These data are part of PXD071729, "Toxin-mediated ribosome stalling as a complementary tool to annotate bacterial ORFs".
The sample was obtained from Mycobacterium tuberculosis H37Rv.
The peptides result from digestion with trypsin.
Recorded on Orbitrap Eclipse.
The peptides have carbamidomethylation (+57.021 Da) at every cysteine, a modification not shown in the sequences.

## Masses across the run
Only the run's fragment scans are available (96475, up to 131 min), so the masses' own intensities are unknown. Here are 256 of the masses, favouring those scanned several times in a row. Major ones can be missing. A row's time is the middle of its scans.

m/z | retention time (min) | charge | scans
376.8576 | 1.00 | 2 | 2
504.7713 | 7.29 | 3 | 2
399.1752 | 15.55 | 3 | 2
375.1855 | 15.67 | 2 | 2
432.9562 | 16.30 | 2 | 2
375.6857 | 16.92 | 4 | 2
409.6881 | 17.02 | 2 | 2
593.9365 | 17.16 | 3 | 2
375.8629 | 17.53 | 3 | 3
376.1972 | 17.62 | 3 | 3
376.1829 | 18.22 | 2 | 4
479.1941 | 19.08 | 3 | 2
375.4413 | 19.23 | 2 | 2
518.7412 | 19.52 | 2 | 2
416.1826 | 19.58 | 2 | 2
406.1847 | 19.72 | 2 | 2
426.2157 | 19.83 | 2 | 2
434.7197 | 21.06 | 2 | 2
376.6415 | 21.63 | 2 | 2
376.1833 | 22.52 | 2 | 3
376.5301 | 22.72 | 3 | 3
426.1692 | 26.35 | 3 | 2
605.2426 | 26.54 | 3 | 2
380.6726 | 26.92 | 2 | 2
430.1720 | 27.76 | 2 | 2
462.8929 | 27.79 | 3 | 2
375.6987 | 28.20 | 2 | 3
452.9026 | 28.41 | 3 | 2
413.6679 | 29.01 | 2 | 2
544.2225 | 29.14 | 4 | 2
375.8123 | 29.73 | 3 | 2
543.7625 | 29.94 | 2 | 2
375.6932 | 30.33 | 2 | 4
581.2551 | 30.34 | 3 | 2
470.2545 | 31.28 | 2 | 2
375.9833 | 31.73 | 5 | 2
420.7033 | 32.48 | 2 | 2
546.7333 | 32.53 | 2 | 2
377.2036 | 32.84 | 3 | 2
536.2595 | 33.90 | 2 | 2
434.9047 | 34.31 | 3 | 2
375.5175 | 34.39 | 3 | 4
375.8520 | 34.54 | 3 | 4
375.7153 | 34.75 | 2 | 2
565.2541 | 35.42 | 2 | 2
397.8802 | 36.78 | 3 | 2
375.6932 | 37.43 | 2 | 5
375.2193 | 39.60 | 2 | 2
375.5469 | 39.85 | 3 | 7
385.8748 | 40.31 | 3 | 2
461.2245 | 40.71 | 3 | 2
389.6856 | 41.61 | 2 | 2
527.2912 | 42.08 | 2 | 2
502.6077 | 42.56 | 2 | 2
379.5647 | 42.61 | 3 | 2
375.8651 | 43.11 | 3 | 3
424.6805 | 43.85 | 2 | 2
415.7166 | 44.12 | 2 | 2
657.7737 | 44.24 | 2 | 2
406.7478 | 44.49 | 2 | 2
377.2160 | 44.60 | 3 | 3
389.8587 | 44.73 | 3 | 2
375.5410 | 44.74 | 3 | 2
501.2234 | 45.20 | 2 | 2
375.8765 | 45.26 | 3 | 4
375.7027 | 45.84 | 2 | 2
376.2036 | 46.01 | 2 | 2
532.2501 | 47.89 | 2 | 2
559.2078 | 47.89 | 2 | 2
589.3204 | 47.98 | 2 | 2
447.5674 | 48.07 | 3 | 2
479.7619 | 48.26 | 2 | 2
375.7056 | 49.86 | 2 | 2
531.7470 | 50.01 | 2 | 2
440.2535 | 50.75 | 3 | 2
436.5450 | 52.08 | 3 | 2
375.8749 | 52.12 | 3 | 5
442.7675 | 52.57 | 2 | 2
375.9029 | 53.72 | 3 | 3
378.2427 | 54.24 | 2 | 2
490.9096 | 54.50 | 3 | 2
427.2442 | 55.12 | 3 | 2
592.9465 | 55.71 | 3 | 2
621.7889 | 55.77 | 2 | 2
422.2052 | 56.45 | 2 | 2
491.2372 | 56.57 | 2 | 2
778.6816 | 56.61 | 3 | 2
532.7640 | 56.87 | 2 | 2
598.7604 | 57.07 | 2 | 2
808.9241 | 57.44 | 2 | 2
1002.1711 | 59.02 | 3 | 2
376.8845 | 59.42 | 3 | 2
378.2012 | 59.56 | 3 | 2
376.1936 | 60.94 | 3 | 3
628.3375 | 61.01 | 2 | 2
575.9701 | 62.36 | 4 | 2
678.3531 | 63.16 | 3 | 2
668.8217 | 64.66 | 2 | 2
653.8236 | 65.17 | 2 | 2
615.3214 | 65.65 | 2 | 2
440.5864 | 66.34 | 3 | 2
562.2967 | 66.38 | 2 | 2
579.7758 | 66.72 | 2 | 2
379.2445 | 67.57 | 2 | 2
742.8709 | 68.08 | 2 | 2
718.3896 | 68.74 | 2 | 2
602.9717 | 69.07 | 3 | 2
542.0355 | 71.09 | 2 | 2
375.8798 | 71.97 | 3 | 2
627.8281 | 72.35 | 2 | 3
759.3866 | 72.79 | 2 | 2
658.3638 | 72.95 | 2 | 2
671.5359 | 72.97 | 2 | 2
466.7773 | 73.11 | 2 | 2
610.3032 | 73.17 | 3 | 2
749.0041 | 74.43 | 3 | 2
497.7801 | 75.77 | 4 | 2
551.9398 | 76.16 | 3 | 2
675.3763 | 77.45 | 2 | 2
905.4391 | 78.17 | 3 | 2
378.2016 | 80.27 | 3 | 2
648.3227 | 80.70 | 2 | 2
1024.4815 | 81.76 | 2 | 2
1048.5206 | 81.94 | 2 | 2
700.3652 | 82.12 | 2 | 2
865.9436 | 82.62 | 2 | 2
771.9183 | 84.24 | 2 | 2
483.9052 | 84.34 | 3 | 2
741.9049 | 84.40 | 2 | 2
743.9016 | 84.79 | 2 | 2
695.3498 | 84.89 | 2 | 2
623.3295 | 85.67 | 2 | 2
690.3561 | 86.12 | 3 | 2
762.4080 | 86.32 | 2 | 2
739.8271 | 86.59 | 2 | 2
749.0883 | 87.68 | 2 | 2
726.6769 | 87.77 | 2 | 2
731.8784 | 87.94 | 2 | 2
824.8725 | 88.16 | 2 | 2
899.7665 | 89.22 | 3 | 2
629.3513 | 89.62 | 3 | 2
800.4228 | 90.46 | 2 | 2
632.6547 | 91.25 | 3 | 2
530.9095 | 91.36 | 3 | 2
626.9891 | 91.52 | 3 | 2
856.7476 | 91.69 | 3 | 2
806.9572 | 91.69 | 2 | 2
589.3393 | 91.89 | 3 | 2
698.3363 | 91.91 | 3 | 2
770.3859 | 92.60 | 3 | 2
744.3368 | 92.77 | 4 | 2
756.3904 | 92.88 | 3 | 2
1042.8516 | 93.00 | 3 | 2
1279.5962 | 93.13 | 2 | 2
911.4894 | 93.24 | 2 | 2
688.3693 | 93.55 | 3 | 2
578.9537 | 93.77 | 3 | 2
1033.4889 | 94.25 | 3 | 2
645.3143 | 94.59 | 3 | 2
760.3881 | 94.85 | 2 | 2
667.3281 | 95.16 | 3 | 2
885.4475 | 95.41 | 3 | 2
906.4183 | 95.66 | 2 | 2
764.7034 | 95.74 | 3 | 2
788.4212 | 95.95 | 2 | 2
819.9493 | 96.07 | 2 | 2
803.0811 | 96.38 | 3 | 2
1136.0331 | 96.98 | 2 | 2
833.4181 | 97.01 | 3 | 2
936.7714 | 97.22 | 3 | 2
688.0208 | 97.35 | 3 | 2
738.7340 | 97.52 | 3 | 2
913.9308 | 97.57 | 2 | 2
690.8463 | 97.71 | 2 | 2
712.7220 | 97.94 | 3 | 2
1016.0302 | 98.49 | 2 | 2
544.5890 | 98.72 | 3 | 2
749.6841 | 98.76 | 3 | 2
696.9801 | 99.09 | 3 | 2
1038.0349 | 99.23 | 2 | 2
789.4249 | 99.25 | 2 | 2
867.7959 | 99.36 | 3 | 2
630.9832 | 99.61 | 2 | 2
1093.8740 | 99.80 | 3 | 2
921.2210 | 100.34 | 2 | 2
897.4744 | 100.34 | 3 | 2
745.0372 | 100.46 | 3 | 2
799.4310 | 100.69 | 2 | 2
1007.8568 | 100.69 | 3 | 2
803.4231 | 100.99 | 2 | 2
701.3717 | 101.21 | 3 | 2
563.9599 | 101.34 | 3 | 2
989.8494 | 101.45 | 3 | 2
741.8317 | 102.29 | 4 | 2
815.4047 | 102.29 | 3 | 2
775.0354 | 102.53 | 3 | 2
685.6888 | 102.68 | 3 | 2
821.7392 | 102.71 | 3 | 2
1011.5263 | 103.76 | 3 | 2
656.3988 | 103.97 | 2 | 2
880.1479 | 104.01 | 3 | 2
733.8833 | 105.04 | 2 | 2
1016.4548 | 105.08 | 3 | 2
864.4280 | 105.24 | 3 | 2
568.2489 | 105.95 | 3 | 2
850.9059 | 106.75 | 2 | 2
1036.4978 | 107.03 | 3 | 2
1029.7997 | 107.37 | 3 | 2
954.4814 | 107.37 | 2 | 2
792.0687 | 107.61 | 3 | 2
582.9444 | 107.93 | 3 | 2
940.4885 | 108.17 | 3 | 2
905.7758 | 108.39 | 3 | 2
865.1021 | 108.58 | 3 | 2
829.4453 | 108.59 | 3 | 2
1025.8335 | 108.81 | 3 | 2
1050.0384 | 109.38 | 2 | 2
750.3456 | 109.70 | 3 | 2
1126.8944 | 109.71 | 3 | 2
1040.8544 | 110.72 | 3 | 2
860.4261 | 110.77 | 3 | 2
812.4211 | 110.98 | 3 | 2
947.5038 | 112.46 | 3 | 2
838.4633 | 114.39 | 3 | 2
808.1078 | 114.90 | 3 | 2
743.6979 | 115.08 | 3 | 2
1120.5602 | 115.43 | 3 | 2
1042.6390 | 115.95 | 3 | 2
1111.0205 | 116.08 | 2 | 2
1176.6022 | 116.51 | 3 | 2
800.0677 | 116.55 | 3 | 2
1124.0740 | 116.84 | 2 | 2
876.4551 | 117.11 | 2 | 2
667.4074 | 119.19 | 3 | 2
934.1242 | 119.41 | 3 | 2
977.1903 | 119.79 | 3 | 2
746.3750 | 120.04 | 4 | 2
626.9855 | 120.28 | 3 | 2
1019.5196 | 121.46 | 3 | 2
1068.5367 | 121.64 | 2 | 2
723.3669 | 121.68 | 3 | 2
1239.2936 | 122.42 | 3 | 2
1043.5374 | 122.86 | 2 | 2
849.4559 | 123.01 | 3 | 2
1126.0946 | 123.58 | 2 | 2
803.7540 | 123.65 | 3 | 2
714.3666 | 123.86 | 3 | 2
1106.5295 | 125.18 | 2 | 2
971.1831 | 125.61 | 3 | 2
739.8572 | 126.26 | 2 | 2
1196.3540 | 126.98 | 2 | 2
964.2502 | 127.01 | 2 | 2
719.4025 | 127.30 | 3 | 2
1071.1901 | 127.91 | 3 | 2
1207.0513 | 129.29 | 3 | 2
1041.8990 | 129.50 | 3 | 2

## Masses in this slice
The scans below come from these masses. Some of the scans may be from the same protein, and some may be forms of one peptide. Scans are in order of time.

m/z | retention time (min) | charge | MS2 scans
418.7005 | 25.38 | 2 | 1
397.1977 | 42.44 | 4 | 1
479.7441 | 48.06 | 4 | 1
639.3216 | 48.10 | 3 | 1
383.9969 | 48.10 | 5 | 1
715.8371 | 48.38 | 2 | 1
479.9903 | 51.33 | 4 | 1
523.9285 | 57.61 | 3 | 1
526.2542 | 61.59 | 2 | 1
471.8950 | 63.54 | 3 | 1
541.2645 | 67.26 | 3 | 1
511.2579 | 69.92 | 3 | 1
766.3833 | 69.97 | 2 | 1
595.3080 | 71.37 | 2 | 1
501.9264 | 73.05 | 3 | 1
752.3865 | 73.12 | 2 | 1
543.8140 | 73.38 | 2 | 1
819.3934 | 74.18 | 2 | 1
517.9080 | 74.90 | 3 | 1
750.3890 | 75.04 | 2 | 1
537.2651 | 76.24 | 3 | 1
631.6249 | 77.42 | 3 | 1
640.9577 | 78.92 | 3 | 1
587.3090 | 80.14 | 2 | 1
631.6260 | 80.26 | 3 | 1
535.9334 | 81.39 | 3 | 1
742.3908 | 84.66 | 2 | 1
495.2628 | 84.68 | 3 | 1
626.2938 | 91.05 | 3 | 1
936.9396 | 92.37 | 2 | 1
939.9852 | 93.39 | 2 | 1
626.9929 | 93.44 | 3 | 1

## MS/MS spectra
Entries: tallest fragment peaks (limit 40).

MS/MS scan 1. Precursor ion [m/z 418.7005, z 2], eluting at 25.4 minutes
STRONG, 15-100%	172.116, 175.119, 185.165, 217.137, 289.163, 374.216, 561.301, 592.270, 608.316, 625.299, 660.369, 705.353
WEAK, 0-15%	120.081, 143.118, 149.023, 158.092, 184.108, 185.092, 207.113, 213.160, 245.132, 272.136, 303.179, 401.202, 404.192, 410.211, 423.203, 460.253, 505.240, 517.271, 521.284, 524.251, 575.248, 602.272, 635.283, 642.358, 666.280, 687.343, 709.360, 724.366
Assigned peaks:
- y1, 175.119
- y2, 289.163
- y3, 404.192
- y4, 505.240
- y5, 592.270
- y6, 705.353
- b2, 245.132
- y1-NH3, 158.092
- y2-NH3, 272.136
- y5-NH3, 575.248
- y6-H2O, 687.343
- a2, 217.137
Peptide matches: {"MLSTDNR": 0.99}
From: Possible dioxygenase (Rv3161c, O53311)
Likely also present: LVTTM[Oxidation]TR, charge 2, m/z 419.23; its peaks: b2 213.160, y3 423.203, y4 524.251, y5 625.299, y6 724.366

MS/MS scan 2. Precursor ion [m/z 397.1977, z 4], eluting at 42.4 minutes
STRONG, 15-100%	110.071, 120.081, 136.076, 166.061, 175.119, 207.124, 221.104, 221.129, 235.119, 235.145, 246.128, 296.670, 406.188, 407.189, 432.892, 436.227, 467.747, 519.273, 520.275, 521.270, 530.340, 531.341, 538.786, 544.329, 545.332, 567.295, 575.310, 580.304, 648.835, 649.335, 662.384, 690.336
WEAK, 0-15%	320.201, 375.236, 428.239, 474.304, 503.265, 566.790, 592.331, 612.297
Assigned peaks:
- y1, 175.119
- y4, 592.331
- y4^2, 296.670
- y7^2, 467.747
- y8^2, 503.265
- y9^2, 538.786
- y10^2, 612.297
- y3-NH3, 428.239
- y4-NH3, 575.310
- y5-NH3, 690.336
- y10-CH4SO^2, 580.304
- immonium H, 110.071
- immonium F, 120.081
Peptide matches: {"GAPHM[Oxidation]AANLDFNRR": 0.90}
From: Possible dioxygenase (Rv3161c, O53311)

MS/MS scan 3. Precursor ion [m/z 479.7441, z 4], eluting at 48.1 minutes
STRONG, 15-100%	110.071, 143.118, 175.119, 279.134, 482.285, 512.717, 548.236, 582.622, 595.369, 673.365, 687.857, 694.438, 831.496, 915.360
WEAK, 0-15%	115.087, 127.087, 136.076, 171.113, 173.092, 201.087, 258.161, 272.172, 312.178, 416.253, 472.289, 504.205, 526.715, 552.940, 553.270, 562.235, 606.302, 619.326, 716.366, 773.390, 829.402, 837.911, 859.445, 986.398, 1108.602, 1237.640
Assigned peaks:
- y1, 175.119
- y2, 312.178
- y4, 482.285
- y5, 595.369
- y6, 694.438
- y7, 831.496
- y7^2, 416.253
- y9, 1108.602
- y10, 1237.640
- y10^2, 619.326
- y11^2, 687.857
- y12^2, 716.366
- y13^2, 773.390
- y14^2, 837.911
- y15^3, 582.622
- y16^3, 606.302
- b2, 171.113
- y14-NH3^2, 829.402
- a2, 143.118
- int(AE-CO), 173.092
- int(AE), 201.087
- immonium H, 110.071
- immonium Y, 136.076
Peptide matches: {"VAAENGHENYHVLGLHR": 0.99}
From: Possible dioxygenase (Rv3161c, O53311)

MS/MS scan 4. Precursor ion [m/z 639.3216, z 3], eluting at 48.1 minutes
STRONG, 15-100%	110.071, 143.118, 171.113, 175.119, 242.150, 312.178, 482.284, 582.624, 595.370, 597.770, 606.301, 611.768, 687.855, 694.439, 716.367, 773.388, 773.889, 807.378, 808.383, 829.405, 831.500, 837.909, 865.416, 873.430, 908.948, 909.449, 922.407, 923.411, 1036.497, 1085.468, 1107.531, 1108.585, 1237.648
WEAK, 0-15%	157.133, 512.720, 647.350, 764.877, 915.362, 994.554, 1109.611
Same neutral mass as scan 3, at another charge and at about the same time. Shared peaks include scan 3's y7, y10, y11^2, y12^2, y13^2, y14^2, y15^3 and y16^3.
Assigned peaks:
- y1, 175.119
- y2, 312.178
- y4, 482.284
- y5, 595.370
- y6, 694.439
- y7, 831.500
- y8, 994.554
- y10, 1237.648
- y11^2, 687.855
- y12^2, 716.367
- y13^2, 773.388
- y14^2, 837.909
- y15^2, 873.430
- y15^3, 582.624
- y16^2, 908.948
- y16^3, 606.301
- b2, 171.113
- b3, 242.150
- b9, 922.407
- b10, 1085.468
- b11^2, 611.768
- y13-NH3^2, 764.877
- y14-NH3^2, 829.405
- a2, 143.118
- immonium H, 110.071
- y13^2+i, 773.889
- y16^2+i, 909.449
Peptide matches: {"VAAENGHENYHVLGLHR": 0.99}
From: Possible dioxygenase (Rv3161c, O53311)

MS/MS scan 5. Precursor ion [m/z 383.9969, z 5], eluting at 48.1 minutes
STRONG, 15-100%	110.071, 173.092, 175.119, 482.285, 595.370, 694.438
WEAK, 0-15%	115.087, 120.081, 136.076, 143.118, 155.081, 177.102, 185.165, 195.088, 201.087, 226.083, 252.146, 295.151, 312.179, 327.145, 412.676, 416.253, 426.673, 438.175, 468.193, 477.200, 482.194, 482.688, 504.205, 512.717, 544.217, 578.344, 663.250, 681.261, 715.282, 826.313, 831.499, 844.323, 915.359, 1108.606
Same neutral mass as scan 3, in a different charge state and at about the same time. The peaks in common include scan 3's y1, y2, y4, y5, y6, y7, y7^2 and y9.
Assigned peaks:
- y1, 175.119
- y2, 312.179
- y4, 482.285
- y5, 595.370
- y6, 694.438
- y7, 831.499
- y7^2, 416.253
- y9, 1108.606
- y2-NH3, 295.151
- y5-NH3, 578.344
- a2, 143.118
- int(AE-CO), 173.092
- int(GH), 195.088
- int(AE), 201.087
- int(ENGH), 438.175
- int(HENY), 544.217
- immonium H, 110.071
- immonium Y, 136.076
Peptide matches: {"VAAENGHENYHVLGLHR": 0.90}
From: Possible dioxygenase (Rv3161c, O53311)

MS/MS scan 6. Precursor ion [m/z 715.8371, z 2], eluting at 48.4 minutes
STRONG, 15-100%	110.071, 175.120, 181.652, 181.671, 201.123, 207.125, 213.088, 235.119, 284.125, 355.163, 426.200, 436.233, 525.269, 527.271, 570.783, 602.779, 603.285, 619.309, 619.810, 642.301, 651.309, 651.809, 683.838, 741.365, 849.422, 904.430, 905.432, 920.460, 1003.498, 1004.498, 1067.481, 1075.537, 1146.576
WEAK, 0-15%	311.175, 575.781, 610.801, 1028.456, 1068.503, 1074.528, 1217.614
Assigned peaks:
- y1, 175.120
- y3, 436.233
- y7, 849.422
- y8, 920.460
- y9, 1067.481
- y10^2, 602.779
- y11^2, 651.309
- y9-CH4SO, 1003.498
- y10-CH4SO^2, 570.783
- y11-CH4SO^2, 619.309
- y11-H2O^2, 642.301
- immonium H, 110.071
- y10^2+i, 603.285
- y11-CH4SO^2+i, 619.810
- y11^2+i, 651.809
- y9-CH4SO+i, 1004.498
Peptide matches: {"GAPHM[Oxidation]AANLDFNR as its M+1 isotope": 0.99}
From: Possible dioxygenase (Rv3161c, O53311)

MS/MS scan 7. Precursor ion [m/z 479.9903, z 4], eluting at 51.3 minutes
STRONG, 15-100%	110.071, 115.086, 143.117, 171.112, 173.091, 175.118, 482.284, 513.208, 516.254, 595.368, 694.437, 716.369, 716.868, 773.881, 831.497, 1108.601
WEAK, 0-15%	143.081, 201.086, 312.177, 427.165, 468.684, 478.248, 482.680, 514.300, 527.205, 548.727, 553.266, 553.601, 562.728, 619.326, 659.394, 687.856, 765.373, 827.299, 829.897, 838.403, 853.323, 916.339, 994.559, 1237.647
Compared with scan 5, the neutral mass is about 0.98 Da heavier. The peaks in common include that scan's y1, y2, y4, y5, y6, y7 and y9.
Assigned peaks:
- y1, 175.118
- y2, 312.177
- y4, 482.284
- y5, 595.368
- y6, 694.437
- y7, 831.497
- y8, 994.559
- y9, 1108.601
- y10, 1237.647
- y10^2, 619.326
- y11^2, 687.856
- y12^2, 716.369
- y13^2, 773.881
- y13^3, 516.254
- y14^2, 838.403
- b2, 171.112
- y13-NH3^2, 765.373
- a2, 143.117
- int(AA-CO), 115.086
- int(AA), 143.081
- int(AE-CO), 173.091
- int(AE), 201.086
- immonium H, 110.071
- y12^2+i, 716.868
Peptide matches: {"VAAEN[Deamidated]GHENYHVLGLHR": 0.98}
From: Possible dioxygenase (Rv3161c, O53311)

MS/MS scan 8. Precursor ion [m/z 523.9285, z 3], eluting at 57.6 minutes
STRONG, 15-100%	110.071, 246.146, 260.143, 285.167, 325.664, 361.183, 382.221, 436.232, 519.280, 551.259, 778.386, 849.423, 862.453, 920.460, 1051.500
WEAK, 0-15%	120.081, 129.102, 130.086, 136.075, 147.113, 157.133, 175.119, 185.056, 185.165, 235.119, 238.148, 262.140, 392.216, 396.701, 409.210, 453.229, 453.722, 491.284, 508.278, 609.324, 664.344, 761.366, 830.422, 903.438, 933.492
Assigned peaks:
- y1, 175.119
- y3, 436.232
- y4, 551.259
- y5, 664.344
- y6, 778.386
- y7, 849.423
- y8, 920.460
- y9, 1051.500
- b3, 285.167
- b4, 382.221
- b5, 519.280
- b5^2, 260.143
- b6^2, 325.664
- b7^2, 361.183
- b8^2, 396.701
- b9^2, 453.722
- y6-NH3, 761.366
- y8-NH3, 903.438
- a5, 491.284
- int(PH), 235.119
- immonium H, 110.071
- immonium F, 120.081
Peptide matches: {"RGAPHMAANLDFNR": 0.99}
From: Possible dioxygenase (Rv3161c, O53311)

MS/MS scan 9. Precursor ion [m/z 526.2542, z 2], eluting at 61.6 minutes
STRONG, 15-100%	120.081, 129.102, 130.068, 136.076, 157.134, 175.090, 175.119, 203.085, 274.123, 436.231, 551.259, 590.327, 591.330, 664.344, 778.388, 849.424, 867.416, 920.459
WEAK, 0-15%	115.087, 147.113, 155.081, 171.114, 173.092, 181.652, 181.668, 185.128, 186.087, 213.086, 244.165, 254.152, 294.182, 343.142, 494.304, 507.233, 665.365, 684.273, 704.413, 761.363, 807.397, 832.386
Against scan 8, this peptide measures about 518.27 Da lighter. The peaks in common include that scan's y1, y3, y4, y5, y6, y7 and y8.
Assigned peaks:
- y1, 175.119
- y3, 436.231
- y4, 551.259
- y5, 664.344
- y6, 778.388
- y7, 849.424
- y8, 920.459
- b2, 203.085
- b3, 274.123
- y6-NH3, 761.363
- a2, 175.090
- int(AN), 186.087
- immonium F, 120.081
Peptide matches: {"MAANLDFNR": 0.99}
From: Possible dioxygenase (Rv3161c, O53311)

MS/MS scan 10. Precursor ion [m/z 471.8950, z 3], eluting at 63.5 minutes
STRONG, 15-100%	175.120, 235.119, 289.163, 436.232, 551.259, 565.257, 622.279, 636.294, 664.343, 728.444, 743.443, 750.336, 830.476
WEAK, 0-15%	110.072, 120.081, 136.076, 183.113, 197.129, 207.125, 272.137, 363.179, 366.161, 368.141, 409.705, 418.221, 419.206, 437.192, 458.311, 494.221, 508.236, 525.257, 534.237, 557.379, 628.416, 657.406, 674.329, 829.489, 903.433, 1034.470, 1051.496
Compared with scan 8, the neutral mass is about 156.10 Da lighter. Shared peaks include that scan's y1, y3, y4, y5 and y9. Shifted by that mass: scan 8's b5 to 363.179 (b4 here).
Assigned peaks:
- y1, 175.120
- y2, 289.163
- y3, 436.232
- y4, 551.259
- y5, 664.343
- y9, 1051.496
- b4, 363.179
- b5, 494.221
- b6, 565.257
- b7, 636.294
- b8, 750.336
- y2-NH3, 272.137
- y3-H2O, 418.221
- y3-NH3, 419.206
- y4-NH3, 534.237
- y8-NH3, 903.433
- y9-NH3, 1034.470
- int(PH-CO), 207.125
- int(PH), 235.119
- int(PHM), 366.161
- int(PHMAA), 508.236
- int(PHMAAN), 622.279
- immonium H, 110.072
- immonium F, 120.081
Peptide matches: {"GAPHMAANLDFNR": 0.99}
From: Possible dioxygenase (Rv3161c, O53311)
Likely also present: LSDAVVALR, charge 2, m/z 472.28; its peaks: y4 458.311, y5 557.379, y6 628.416, y7 743.443, y8 830.476

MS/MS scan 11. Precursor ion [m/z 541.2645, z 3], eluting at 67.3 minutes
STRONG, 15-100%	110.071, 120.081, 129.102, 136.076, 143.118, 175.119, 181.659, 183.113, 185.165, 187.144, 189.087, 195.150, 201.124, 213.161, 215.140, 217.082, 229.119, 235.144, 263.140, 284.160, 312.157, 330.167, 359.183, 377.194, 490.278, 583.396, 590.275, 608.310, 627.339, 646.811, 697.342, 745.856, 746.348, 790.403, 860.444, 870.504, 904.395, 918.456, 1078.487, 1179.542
Assigned peaks:
- y1, 175.119
- y2, 377.194
- y3, 490.278
- y4, 627.339
- y5, 790.403
- y6, 918.456
- y7, 1078.487
- y8, 1179.542
- y8^2, 590.275
- y9^2, 646.811
- y10^2, 697.342
- b2, 229.119
- b3, 330.167
- y2-H2O, 359.183
- y11-H2O^2, 745.856
- y11-NH3^2, 746.348
- b3-H2O, 312.157
- a2, 201.124
- int(TL-CO), 187.144
- int(DT-CO), 189.087
- int(TL), 215.140
- int(DT), 217.082
- immonium H, 110.071
- immonium Y, 136.076
Peptide matches: {"IDTLTCQYHLW[Oxidation]R": 0.90}
From: Possible dioxygenase (Rv3161c, O53311)

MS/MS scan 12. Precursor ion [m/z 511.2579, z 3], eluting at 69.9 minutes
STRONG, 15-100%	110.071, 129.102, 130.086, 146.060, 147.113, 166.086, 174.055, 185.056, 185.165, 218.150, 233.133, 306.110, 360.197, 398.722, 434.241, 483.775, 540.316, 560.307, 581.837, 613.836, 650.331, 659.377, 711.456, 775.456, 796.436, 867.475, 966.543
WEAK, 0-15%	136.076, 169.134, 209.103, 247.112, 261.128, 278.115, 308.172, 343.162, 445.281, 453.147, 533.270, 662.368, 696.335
Assigned peaks:
- y1, 147.113
- y2, 218.150
- y4, 445.281
- y5, 560.307
- y6, 659.377
- y7, 796.436
- y7^2, 398.722
- y8, 867.475
- y8^2, 434.241
- y9, 966.543
- y9^2, 483.775
- y10^2, 540.316
- y11^2, 613.836
- b2, 306.110
- b3, 453.147
- y1-H2O, 129.102
- y1-NH3, 130.086
- y11-CH4SO^2, 581.837
- a2, 278.115
- int(AH), 209.103
- int(M[Oxidation]L-CO), 233.133
- int(M[Oxidation]L), 261.128
- int(VAH), 308.172
- int(VDQ), 343.162
- int(M[Oxidation]LV), 360.197
- immonium H, 110.071
Peptide matches: {"SW[Dioxidation]M[Oxidation]LVAHVDQVAK": 0.90}
From: Possible dioxygenase (Rv3161c, O53311)

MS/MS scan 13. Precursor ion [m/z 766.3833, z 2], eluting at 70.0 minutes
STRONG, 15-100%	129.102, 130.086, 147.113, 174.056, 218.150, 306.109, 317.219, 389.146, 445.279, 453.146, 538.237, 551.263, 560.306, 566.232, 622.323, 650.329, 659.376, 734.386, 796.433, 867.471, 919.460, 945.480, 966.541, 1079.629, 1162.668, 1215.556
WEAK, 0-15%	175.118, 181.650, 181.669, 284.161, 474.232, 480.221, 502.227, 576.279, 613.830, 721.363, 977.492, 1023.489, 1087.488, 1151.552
The same neutral mass as scan 12, in a different charge state and at about the same time. Recurring here: that scan's y2, y4, y5, y6, y7, y8, y9 and y11^2.
Assigned peaks:
- y1, 147.113
- y2, 218.150
- y3, 317.219
- y4, 445.279
- y5, 560.306
- y6, 659.376
- y7, 796.433
- y8, 867.471
- y9, 966.541
- y10, 1079.629
- y11^2, 613.830
- b2, 306.109
- b3, 453.146
- b4, 566.232
- b9, 1087.488
- b10, 1215.556
- y1-H2O, 129.102
- y1-NH3, 130.086
- y11-CH4SO, 1162.668
- b3-CH4SO, 389.146
- b9-CH4SO, 1023.489
- b10-CH4SO, 1151.552
- a4, 538.237
- precursor-CH4SO^2, 734.386
- int(HVDQ), 480.221
Peptide matches: {"SW[Dioxidation]M[Oxidation]LVAHVDQVAK": 0.90}
From: Possible dioxygenase (Rv3161c, O53311)

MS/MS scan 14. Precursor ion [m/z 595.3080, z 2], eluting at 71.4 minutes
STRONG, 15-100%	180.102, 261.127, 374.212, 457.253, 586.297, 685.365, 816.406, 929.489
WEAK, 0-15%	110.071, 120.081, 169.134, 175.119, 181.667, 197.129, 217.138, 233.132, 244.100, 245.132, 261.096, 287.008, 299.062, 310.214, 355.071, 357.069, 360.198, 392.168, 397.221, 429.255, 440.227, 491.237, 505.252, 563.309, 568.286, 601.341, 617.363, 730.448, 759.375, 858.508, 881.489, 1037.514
Assigned peaks:
- y1, 175.119
- y4, 360.198
- y5, 457.253
- y6, 586.297
- y7, 685.365
- y8, 816.406
- y9, 929.489
- b2, 261.127
- b3, 374.212
- b4, 505.252
- y5-NH3, 440.227
- y6-H2O, 568.286
- b2-CH4SO, 197.129
- b3-CH4SO, 310.214
- a2, 233.132
- precursor-CH4SO^2, 563.309
- int(LM-CO), 217.138
- int(LM), 245.132
- int(M[Oxidation]LM), 392.168
- int(M[Oxidation]LMV), 491.237
Peptide matches: {"LM[Oxidation]LMVEPGAGR": 0.99}
From: Possible dioxygenase (Rv3161c, O53311)

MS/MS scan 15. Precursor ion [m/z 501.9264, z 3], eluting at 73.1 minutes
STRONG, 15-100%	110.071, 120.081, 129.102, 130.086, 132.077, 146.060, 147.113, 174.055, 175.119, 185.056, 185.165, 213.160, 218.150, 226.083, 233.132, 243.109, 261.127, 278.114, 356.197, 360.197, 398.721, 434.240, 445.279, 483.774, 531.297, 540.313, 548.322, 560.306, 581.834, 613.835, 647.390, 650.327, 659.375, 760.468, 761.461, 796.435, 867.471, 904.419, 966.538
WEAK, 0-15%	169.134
Compared with scan 12, this peptide measures about 27.99 Da lighter. The peaks in common include scan 12's y7, y7^2, y8, y8^2, y9, y9^2, y10^2 and y11^2. Shifted by that mass: that scan's b2 to 278.114.
Assigned peaks:
- y1, 147.113
- y2, 218.150
- y4, 445.279
- y5, 560.306
- y6, 659.375
- y7, 796.435
- y7^2, 398.721
- y8, 867.471
- y8^2, 434.240
- y9, 966.538
- y9^2, 483.774
- y10^2, 540.313
- y11^2, 613.835
- b2, 278.114
- y1-H2O, 129.102
- y1-NH3, 130.086
- y11-CH4SO^2, 581.834
- int(M[Oxidation]LV), 360.197
- immonium H, 110.071
Peptide matches: {"SW[Trp->Kynurenin]M[Oxidation]LVAHVDQVAK": 0.90}
From: Possible dioxygenase (Rv3161c, O53311)

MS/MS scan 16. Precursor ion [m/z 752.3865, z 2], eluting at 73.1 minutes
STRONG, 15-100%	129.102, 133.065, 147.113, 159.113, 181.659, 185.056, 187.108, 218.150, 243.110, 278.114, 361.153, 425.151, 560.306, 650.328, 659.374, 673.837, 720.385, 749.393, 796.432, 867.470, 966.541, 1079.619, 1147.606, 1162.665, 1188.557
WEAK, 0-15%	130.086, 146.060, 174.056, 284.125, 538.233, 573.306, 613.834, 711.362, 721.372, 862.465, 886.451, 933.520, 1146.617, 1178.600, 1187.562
The same neutral mass as scan 15, at another charge and at about the same time. The peaks in common include that scan's y1, y2, y5, y6, y7, y8, y9 and y11^2.
Assigned peaks:
- y1, 147.113
- y2, 218.150
- y5, 560.306
- y6, 659.374
- y7, 796.432
- y8, 867.470
- y9, 966.541
- y10, 1079.619
- y11^2, 613.834
- b2, 278.114
- b3, 425.151
- b4, 538.233
- b10, 1187.562
- y1-H2O, 129.102
- y1-NH3, 130.086
- y11-CH4SO, 1162.665
- b3-CH4SO, 361.153
- b5-CH4SO, 573.306
- precursor-CH4SO^2, 720.385
- b10+i, 1188.557
Peptide matches: {"SW[Trp->Kynurenin]M[Oxidation]LVAHVDQVAK": 0.90}
From: Possible dioxygenase (Rv3161c, O53311)

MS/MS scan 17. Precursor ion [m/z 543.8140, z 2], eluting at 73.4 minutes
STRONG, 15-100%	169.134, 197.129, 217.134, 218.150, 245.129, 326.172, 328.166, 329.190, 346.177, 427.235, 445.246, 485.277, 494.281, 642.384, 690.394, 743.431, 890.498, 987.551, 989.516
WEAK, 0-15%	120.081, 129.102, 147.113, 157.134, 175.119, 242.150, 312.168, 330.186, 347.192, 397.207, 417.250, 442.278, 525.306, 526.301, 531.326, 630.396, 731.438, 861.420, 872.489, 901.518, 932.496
Assigned peaks:
- y1, 147.113
- y2, 218.150
- y3, 347.192
- y6, 642.384
- y7, 743.431
- y8, 890.498
- y9, 987.551
- y9^2, 494.281
- b2, 197.129
- b4, 445.246
- y1-H2O, 129.102
- y5-H2O, 525.306
- y8-H2O, 872.489
- y9-H2O^2, 485.277
- b4-H2O, 427.235
- b5-H2O, 526.301
- a2, 169.134
- a4, 417.250
- int(PF-CO), 217.134
- int(PF), 245.129
- int(PVE), 326.172
- int(PFT-H2O), 328.166
- int(PFT), 346.177
- int(PVEA), 397.207
- immonium F, 120.081
Peptide matches: {"VPFTVPVEAK": 0.99}
From: Possible dioxygenase (Rv3161c, O53311)

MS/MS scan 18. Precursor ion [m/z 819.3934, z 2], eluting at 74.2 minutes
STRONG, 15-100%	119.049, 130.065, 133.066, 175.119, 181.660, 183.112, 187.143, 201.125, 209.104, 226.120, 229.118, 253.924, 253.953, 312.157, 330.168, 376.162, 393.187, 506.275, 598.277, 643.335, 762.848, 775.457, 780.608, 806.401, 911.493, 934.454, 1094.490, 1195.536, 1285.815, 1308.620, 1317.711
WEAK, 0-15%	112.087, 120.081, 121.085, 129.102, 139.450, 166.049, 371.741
Relative to scan 11, this peptide measures about 16.00 Da heavier. Shared peaks include scan 11's b2, b3 and y1. Moved by the same mass: that scan's y2 to 393.187, y3 to 506.275, y4 to 643.335, y5 to 806.401, y6 to 934.454.
Assigned peaks:
- y1, 175.119
- y2, 393.187
- y3, 506.275
- y4, 643.335
- y5, 806.401
- y6, 934.454
- y7, 1094.490
- y8, 1195.536
- y8^2, 598.277
- y9, 1308.620
- y11^2, 762.848
- b2, 229.118
- b3, 330.168
- y2-NH3, 376.162
- b3-H2O, 312.157
- a2, 201.125
- immonium R-NH3, 112.087
Peptide matches: {"IDTLTCQYHLW[Dioxidation]R": 0.90}
From: Possible dioxygenase (Rv3161c, O53311)

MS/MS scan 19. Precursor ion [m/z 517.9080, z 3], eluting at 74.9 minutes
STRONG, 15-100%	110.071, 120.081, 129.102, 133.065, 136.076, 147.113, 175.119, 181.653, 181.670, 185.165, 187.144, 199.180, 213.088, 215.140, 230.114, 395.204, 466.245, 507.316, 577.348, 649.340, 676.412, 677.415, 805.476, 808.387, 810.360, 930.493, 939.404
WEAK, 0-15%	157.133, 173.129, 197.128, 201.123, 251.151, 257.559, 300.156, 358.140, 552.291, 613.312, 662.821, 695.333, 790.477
Assigned peaks:
- y1, 175.119
- y3, 395.204
- y4, 466.245
- y5, 613.312
- b2, 251.151
- b6, 695.333
- b7, 810.360
- b8, 939.404
- immonium H, 110.071
- immonium F, 120.081
- immonium Y, 136.076
Peptide matches: {"HLDLTDDEFAGYR": 0.99}
From: Possible dioxygenase (Rv3161c, O53311)

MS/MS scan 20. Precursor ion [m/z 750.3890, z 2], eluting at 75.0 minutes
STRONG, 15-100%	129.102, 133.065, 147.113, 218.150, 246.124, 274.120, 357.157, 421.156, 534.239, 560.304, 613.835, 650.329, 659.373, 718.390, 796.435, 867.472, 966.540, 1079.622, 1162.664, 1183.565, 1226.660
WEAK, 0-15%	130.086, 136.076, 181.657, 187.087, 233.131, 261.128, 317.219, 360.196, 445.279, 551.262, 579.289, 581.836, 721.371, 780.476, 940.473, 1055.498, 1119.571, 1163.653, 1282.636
Relative to scan 15, the neutral mass is about 3.99 Da lighter. Recurring here: scan 15's y2, y4, y5, y6, y7, y8, y9 and y11^2. Shifted by that mass: scan 15's b2 to 274.120.
Assigned peaks:
- y1, 147.113
- y2, 218.150
- y3, 317.219
- y4, 445.279
- y5, 560.304
- y6, 659.373
- y7, 796.435
- y8, 867.472
- y9, 966.540
- y10, 1079.622
- y11, 1226.660
- y11^2, 613.835
- b2, 274.120
- b3, 421.156
- b4, 534.239
- b8, 940.473
- b9, 1055.498
- b10, 1183.565
- b11, 1282.636
- y1-H2O, 129.102
- y1-NH3, 130.086
- y11-CH4SO, 1162.664
- y11-CH4SO^2, 581.836
- b3-CH4SO, 357.157
- a2, 246.124
- precursor-CH4SO^2, 718.390
- int(M[Oxidation]L-CO), 233.131
- int(M[Oxidation]L), 261.128
- int(M[Oxidation]LV), 360.196
Peptide matches: {"SWM[Oxidation]LVAHVDQVAK": 0.99}
From: Possible dioxygenase (Rv3161c, O53311)

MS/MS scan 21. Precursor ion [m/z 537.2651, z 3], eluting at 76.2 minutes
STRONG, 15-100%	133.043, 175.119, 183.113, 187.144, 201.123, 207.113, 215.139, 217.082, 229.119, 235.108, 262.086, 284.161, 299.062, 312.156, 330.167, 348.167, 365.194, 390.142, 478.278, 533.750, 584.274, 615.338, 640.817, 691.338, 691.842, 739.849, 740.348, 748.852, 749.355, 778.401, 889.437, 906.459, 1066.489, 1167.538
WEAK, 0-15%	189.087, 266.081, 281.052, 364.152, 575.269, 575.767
Compared with scan 11, this peptide measures about 12.00 Da lighter. Recurring here: that scan's b2, b3 and y1. Shifted by that mass: scan 11's y2 to 365.194, y3 to 478.278, y4 to 615.338, y5 to 778.401, y6 to 906.459.
Assigned peaks:
- y1, 175.119
- y2, 365.194
- y3, 478.278
- y4, 615.338
- y5, 778.401
- y6, 906.459
- y7, 1066.489
- y7^2, 533.750
- y8, 1167.538
- y8^2, 584.274
- y9^2, 640.817
- y10^2, 691.338
- y11^2, 748.852
- b2, 229.119
- b3, 330.167
- y2-NH3, 348.167
- y6-NH3, 889.437
- y8-H2O^2, 575.269
- y11-H2O^2, 739.849
- b3-H2O, 312.156
- a2, 201.123
- int(TL-CO), 187.144
- int(DT-CO), 189.087
- int(TL), 215.139
- int(DT), 217.082
- int(TC), 262.086
- int(TCQ), 390.142
- immonium C(cam), 133.043
- y8-H2O^2+i, 575.767
- y10^2+i, 691.842
- y11-H2O^2+i, 740.348
- y11^2+i, 749.355
Peptide matches: {"IDTLTCQYHLW[Trp->Kynurenin]R": 0.90}
From: Possible dioxygenase (Rv3161c, O53311)

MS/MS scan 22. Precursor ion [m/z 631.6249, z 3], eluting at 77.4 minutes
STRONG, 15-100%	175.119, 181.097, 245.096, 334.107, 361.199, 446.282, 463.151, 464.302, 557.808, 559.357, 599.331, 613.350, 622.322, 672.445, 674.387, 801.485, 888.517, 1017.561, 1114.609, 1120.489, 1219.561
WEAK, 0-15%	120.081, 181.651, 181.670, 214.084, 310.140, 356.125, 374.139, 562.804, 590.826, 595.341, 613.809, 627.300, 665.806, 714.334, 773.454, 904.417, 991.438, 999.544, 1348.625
Assigned peaks:
- y1, 175.119
- y2, 361.199
- y4, 627.300
- y5, 714.334
- y6, 904.417
- y7, 991.438
- y8, 1120.489
- y9, 1219.561
Peptide matches: {"LGEM[Oxidation]VQVESW[Trp->Kynurenin]SHEWR": 0.40}
From: Possible dioxygenase (Rv3161c, O53311), if the peptide is right

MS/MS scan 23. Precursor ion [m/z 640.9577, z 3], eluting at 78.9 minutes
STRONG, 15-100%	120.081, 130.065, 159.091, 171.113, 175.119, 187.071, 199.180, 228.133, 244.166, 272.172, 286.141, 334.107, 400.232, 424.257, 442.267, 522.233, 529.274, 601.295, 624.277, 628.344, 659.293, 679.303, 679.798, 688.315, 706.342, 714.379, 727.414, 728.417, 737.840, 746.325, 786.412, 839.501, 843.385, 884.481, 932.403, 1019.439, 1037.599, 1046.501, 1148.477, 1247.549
Assigned peaks:
- y1, 175.119
- y3, 522.233
- y4, 659.293
- y5, 746.325
- y6, 932.403
- y7, 1019.439
- y8, 1148.477
- y9, 1247.549
- y9^2, 624.277
- y10^2, 688.315
- y11^2, 737.840
- b2, 171.113
- y10-H2O^2, 679.303
- y10-NH3^2, 679.798
- int(GEM[Oxidation]), 334.107
- immonium W, 159.091
Peptide matches: {"LGEM[Oxidation]VQVESWSHEW[Dioxidation]R": 0.90}
From: Possible dioxygenase (Rv3161c, O53311)

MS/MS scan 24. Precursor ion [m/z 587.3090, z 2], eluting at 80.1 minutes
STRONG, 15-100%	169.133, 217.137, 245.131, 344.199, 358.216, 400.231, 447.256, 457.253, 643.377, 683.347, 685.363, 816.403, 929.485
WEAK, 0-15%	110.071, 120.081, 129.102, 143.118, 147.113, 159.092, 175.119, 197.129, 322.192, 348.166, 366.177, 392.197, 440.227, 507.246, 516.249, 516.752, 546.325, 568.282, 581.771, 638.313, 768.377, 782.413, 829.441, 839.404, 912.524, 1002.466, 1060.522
Against scan 14, this peptide measures about 16.00 Da lighter. The peaks in common include that scan's y1, y5, y7, y8 and y9. Moved by the same mass: scan 14's b2 to 245.131, b3 to 358.216.
Assigned peaks:
- y1, 175.119
- y5, 457.253
- y7, 685.363
- y8, 816.403
- y9, 929.485
- y10, 1060.522
- b2, 245.131
- b3, 358.216
- y5-NH3, 440.227
- y6-H2O, 568.282
- a2, 217.137
- int(LMV), 344.199
Peptide matches: {"LMLMVEPGAGR": 0.99}
From: Possible dioxygenase (Rv3161c, O53311)

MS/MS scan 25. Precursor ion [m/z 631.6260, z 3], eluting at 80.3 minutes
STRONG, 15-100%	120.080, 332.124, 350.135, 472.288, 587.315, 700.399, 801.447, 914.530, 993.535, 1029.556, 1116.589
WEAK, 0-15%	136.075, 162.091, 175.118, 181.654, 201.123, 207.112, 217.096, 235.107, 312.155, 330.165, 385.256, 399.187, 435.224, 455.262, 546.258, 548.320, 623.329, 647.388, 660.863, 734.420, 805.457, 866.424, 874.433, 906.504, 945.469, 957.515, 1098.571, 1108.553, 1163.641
Assigned peaks: none made
Peptide matches: not identified

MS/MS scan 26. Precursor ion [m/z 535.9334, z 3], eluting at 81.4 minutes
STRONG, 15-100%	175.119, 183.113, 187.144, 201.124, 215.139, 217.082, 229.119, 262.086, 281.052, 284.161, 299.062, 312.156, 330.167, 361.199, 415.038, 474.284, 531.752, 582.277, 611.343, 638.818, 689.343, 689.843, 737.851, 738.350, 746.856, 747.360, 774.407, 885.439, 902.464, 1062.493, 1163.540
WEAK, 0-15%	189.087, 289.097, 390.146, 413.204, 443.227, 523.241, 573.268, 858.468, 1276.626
Against scan 21, the neutral mass is about 4.00 Da lighter. Shared peaks include that scan's b2, b3 and y1. Moved by the same mass: scan 21's y2 to 361.199, y3 to 474.284, y4 to 611.343, y5 to 774.407, y6 to 902.464.
Assigned peaks:
- y1, 175.119
- y2, 361.199
- y3, 474.284
- y4, 611.343
- y5, 774.407
- y6, 902.464
- y7, 1062.493
- y7^2, 531.752
- y8, 1163.540
- y8^2, 582.277
- y9, 1276.626
- y9^2, 638.818
- y10^2, 689.343
- y11^2, 746.856
- b2, 229.119
- b3, 330.167
- y6-NH3, 885.439
- y6-NH3^2, 443.227
- y7-NH3^2, 523.241
- y8-H2O^2, 573.268
- y11-H2O^2, 737.851
- b3-H2O, 312.156
- a2, 201.124
- int(TL-CO), 187.144
- int(DT-CO), 189.087
- int(TL), 215.139
- int(DT), 217.082
- int(TC), 262.086
- int(CQ), 289.097
- int(TCQ), 390.146
- y10^2+i, 689.843
- y11-H2O^2+i, 738.350
- y11^2+i, 747.360
Peptide matches: {"IDTLTCQYHLWR": 0.99}
From: Possible dioxygenase (Rv3161c, O53311)

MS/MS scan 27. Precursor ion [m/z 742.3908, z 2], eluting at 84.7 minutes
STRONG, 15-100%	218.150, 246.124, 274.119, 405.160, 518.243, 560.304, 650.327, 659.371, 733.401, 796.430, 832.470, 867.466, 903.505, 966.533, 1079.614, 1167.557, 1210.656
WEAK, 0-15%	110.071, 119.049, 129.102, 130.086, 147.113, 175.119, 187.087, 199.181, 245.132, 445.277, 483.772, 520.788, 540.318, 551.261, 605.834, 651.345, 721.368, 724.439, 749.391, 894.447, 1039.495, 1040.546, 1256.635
Against scan 20, this peptide measures about 16.00 Da lighter. Shared peaks include scan 20's y2, y4, y5, y6, y7, y8, y9 and y10. Shifted by that mass: scan 20's b3 to 405.160, b4 to 518.243, b9 to 1039.495, b10 to 1167.557, y11 to 1210.656.
Assigned peaks:
- y1, 147.113
- y2, 218.150
- y4, 445.277
- y5, 560.304
- y6, 659.371
- y7, 796.430
- y8, 867.466
- y9, 966.533
- y9^2, 483.772
- y10, 1079.614
- y10^2, 540.318
- y11, 1210.656
- y11^2, 605.834
- b2, 274.119
- b3, 405.160
- b4, 518.243
- b9, 1039.495
- b10, 1167.557
- y1-H2O, 129.102
- y1-NH3, 130.086
- a2, 246.124
- int(ML), 245.132
- immonium H, 110.071
Peptide matches: {"SWMLVAHVDQVAK": 0.99}
From: Possible dioxygenase (Rv3161c, O53311)
Likely also present: LISEHAVATALAMR, charge 2, m/z 741.91; its peaks: y1 175.119, b6 651.345, y7 733.401, y8 832.470, y9 903.505, y12 1256.635

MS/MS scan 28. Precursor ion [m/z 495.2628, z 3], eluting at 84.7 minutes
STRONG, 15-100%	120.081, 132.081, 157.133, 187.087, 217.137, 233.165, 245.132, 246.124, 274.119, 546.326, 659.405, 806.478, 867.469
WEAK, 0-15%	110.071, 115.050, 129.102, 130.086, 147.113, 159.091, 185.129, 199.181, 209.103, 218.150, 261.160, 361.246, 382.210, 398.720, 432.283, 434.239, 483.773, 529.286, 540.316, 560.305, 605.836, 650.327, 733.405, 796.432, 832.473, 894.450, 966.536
The same neutral mass as scan 27, at another charge and at about the same time. Recurring here: that scan's y2, y5, y7, y8, y9, y9^2, y10^2 and y11^2.
Assigned peaks:
- y1, 147.113
- y2, 218.150
- y5, 560.305
- y7, 796.432
- y7^2, 398.720
- y8, 867.469
- y8^2, 434.239
- y9, 966.536
- y9^2, 483.773
- y10^2, 540.316
- y11^2, 605.836
- b2, 274.119
- y1-H2O, 129.102
- y1-NH3, 130.086
- a2, 246.124
- immonium H, 110.071
- immonium W, 159.091
Peptide matches: {"SWMLVAHVDQVAK": 0.99}
From: Possible dioxygenase (Rv3161c, O53311)
Likely also present: ALFINATLK, charge 2, m/z 495.80; its peaks: b2 185.129, y3 361.246, y4 432.283, y5 546.326, y7 806.478

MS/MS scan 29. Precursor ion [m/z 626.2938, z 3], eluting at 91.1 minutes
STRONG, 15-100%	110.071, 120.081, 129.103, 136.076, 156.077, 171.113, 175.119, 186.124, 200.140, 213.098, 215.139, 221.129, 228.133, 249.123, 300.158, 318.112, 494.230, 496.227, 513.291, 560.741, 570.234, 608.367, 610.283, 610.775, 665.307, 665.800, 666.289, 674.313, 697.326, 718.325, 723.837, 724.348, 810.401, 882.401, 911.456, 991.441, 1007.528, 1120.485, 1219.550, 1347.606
Assigned peaks:
- y1, 175.119
- y3, 494.230
- y5, 718.325
- y7, 991.441
- y7^2, 496.227
- y8, 1120.485
- y8^2, 560.741
- y9, 1219.550
- y9^2, 610.283
- y10, 1347.606
- y10^2, 674.313
- y11^2, 723.837
- y14^2, 882.401
- b2, 171.113
- b3, 300.158
- y10-H2O^2, 665.307
- y10-NH3^2, 665.800
- int(VQ-CO), 200.140
- int(VQ), 228.133
- int(GEM), 318.112
- immonium H, 110.071
Peptide matches: {"LGEMVQVESWSHEW[Trp->Kynurenin]R": 0.85}
From: Possible dioxygenase (Rv3161c, O53311)

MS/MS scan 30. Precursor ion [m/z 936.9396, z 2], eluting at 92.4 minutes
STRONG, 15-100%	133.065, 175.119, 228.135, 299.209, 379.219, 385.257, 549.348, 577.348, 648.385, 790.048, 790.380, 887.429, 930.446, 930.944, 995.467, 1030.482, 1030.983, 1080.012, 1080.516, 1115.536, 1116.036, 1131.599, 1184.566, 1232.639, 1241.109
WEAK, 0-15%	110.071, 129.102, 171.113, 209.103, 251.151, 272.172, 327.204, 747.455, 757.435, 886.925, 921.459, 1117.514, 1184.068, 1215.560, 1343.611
Against scan 29, the neutral mass is about 3.99 Da lighter. Shared peaks include scan 29's b2 and y1. Shifted by that mass: that scan's y9 to 1215.560, y10 to 1343.611.
Assigned peaks:
- y1, 175.119
- y9, 1215.560
- y10, 1343.611
- b2, 171.113
- immonium H, 110.071
Peptide matches: {"LGEMVQVESWSHEWR": 0.90}
From: Possible dioxygenase (Rv3161c, O53311)
Likely also present: AVGVLHAVAESPCGLAELCDRTDLPR, charge 3, m/z 936.14; its peaks: b3 228.135, y2 272.172, b4 327.204, y3 385.257, b6 577.348, b7 648.385, b8 747.455, y6 757.435

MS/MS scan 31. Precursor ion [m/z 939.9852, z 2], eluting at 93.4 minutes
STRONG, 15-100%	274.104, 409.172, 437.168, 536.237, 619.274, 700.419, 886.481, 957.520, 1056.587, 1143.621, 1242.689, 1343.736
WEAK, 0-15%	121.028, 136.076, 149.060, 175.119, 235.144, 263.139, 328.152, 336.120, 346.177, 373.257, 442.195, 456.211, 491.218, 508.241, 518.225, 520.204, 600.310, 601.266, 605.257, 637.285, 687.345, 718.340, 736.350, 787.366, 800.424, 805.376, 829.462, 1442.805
Assigned peaks:
- y1, 175.119
- y3, 373.257
- y6, 700.419
- y7, 829.462
- y8, 886.481
- y9, 957.520
- y10, 1056.587
- y11, 1143.621
- y12, 1242.689
- y13, 1343.736
- y14, 1442.805
- b3, 274.104
- b4, 437.168
- b5, 536.237
- b6, 637.285
- b7, 736.350
- b5-H2O, 518.225
- b6-H2O, 619.274
- b7-H2O, 718.340
- b8-H2O, 805.376
- a4, 409.172
- a5, 508.241
- int(YV-CO), 235.144
- int(YV), 263.139
- int(GDY), 336.120
- immonium Y, 136.076
Peptide matches: {"TGDYVTVSVAGEPVMVVR": 0.99}
From: Possible dioxygenase (Rv3161c, O53311)

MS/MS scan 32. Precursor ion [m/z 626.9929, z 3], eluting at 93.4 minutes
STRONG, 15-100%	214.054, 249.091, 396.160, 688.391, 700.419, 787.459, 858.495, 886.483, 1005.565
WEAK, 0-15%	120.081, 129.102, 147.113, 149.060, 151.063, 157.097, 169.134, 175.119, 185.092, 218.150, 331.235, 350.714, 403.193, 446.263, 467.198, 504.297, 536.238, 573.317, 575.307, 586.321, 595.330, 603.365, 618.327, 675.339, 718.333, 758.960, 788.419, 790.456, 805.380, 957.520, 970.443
Same neutral mass as scan 31, in a different charge state and at about the same time. Shared peaks include that scan's b5, y1, y6, y8 and y9.
Assigned peaks:
- y1, 175.119
- y4, 504.297
- y5, 603.365
- y6, 700.419
- y6^2, 350.714
- y8, 886.483
- y9, 957.520
- b5, 536.238
- b8-H2O, 805.380
Peptide matches: {"TGDYVTVSVAGEPVMVVR": 0.90}
From: Possible dioxygenase (Rv3161c, O53311)
Likely also present: TM[Oxidation]FAVLEDIAK, charge 2, m/z 627.33; its peaks: y1 147.113, y2 218.150, b2 249.091, y3 331.235, b3 396.160, y4 446.263, b4 467.198, y5 575.307, y6 688.391, y7 787.459, y8 858.495, y9 1005.565

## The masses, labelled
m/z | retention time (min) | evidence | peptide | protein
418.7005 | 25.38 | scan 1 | MLSTDNR | Possible dioxygenase (O53311)
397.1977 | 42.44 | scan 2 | GAPHM[Oxidation]AANLDFNRR | Possible dioxygenase (O53311)
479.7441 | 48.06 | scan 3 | VAAENGHENYHVLGLHR | Possible dioxygenase (O53311)
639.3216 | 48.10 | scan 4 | VAAENGHENYHVLGLHR | Possible dioxygenase (O53311)
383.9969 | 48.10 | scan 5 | VAAENGHENYHVLGLHR | Possible dioxygenase (O53311)
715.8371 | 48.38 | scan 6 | GAPHM[Oxidation]AANLDFNR as its M+1 isotope | Possible dioxygenase (O53311)
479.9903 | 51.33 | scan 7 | VAAEN[Deamidated]GHENYHVLGLHR | Possible dioxygenase (O53311)
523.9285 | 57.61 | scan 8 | RGAPHMAANLDFNR | Possible dioxygenase (O53311)
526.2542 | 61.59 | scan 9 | MAANLDFNR | Possible dioxygenase (O53311)
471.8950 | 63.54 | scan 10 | GAPHMAANLDFNR | Possible dioxygenase (O53311)
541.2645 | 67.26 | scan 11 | IDTLTCQYHLW[Oxidation]R | Possible dioxygenase (O53311)
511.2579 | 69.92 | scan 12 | SW[Dioxidation]M[Oxidation]LVAHVDQVAK | Possible dioxygenase (O53311)
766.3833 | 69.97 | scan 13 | SW[Dioxidation]M[Oxidation]LVAHVDQVAK | Possible dioxygenase (O53311)
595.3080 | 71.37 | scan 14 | LM[Oxidation]LMVEPGAGR | Possible dioxygenase (O53311)
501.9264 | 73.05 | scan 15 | SW[Trp->Kynurenin]M[Oxidation]LVAHVDQVAK | Possible dioxygenase (O53311)
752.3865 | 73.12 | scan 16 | SW[Trp->Kynurenin]M[Oxidation]LVAHVDQVAK | Possible dioxygenase (O53311)
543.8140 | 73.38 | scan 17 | VPFTVPVEAK | Possible dioxygenase (O53311)
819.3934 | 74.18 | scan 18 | IDTLTCQYHLW[Dioxidation]R | Possible dioxygenase (O53311)
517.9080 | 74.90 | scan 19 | HLDLTDDEFAGYR | Possible dioxygenase (O53311)
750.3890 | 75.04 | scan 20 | SWM[Oxidation]LVAHVDQVAK | Possible dioxygenase (O53311)
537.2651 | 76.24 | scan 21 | IDTLTCQYHLW[Trp->Kynurenin]R | Possible dioxygenase (O53311)
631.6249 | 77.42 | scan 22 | LGEM[Oxidation]VQVESW[Trp->Kynurenin]SHEWR (only a guess) | Possible dioxygenase (O53311), if the peptide is right
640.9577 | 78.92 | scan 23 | LGEM[Oxidation]VQVESWSHEW[Dioxidation]R | Possible dioxygenase (O53311)
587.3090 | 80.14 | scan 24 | LMLMVEPGAGR | Possible dioxygenase (O53311)
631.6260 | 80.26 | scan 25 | not assigned | -
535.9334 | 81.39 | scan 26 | IDTLTCQYHLWR | Possible dioxygenase (O53311)
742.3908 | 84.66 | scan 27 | SWMLVAHVDQVAK | Possible dioxygenase (O53311)
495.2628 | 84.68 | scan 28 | SWMLVAHVDQVAK | Possible dioxygenase (O53311)
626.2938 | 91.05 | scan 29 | LGEMVQVESWSHEW[Trp->Kynurenin]R | Possible dioxygenase (O53311)
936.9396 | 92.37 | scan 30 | LGEMVQVESWSHEWR | Possible dioxygenase (O53311)
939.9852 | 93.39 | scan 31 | TGDYVTVSVAGEPVMVVR | Possible dioxygenase (O53311)
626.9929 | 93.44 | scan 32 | TGDYVTVSVAGEPVMVVR | Possible dioxygenase (O53311)

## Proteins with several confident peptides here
- Scans 1, 2, 3, 4, 5, 6, 7, 8, 9, 10, 11, 12, 13, 14, 15, 16, 17, 18, 19, 20, 21, 23, 24, 26, 27, 28, 29, 30, 31 and 32: 13 peptides of Possible dioxygenase (Rv3161c, O53311). These scans cover residues 1-7, 52-82, 99-121, 129-143, 173-200, 205-221 and 248-257 of its 382 residues. Scan 22 may belong here too.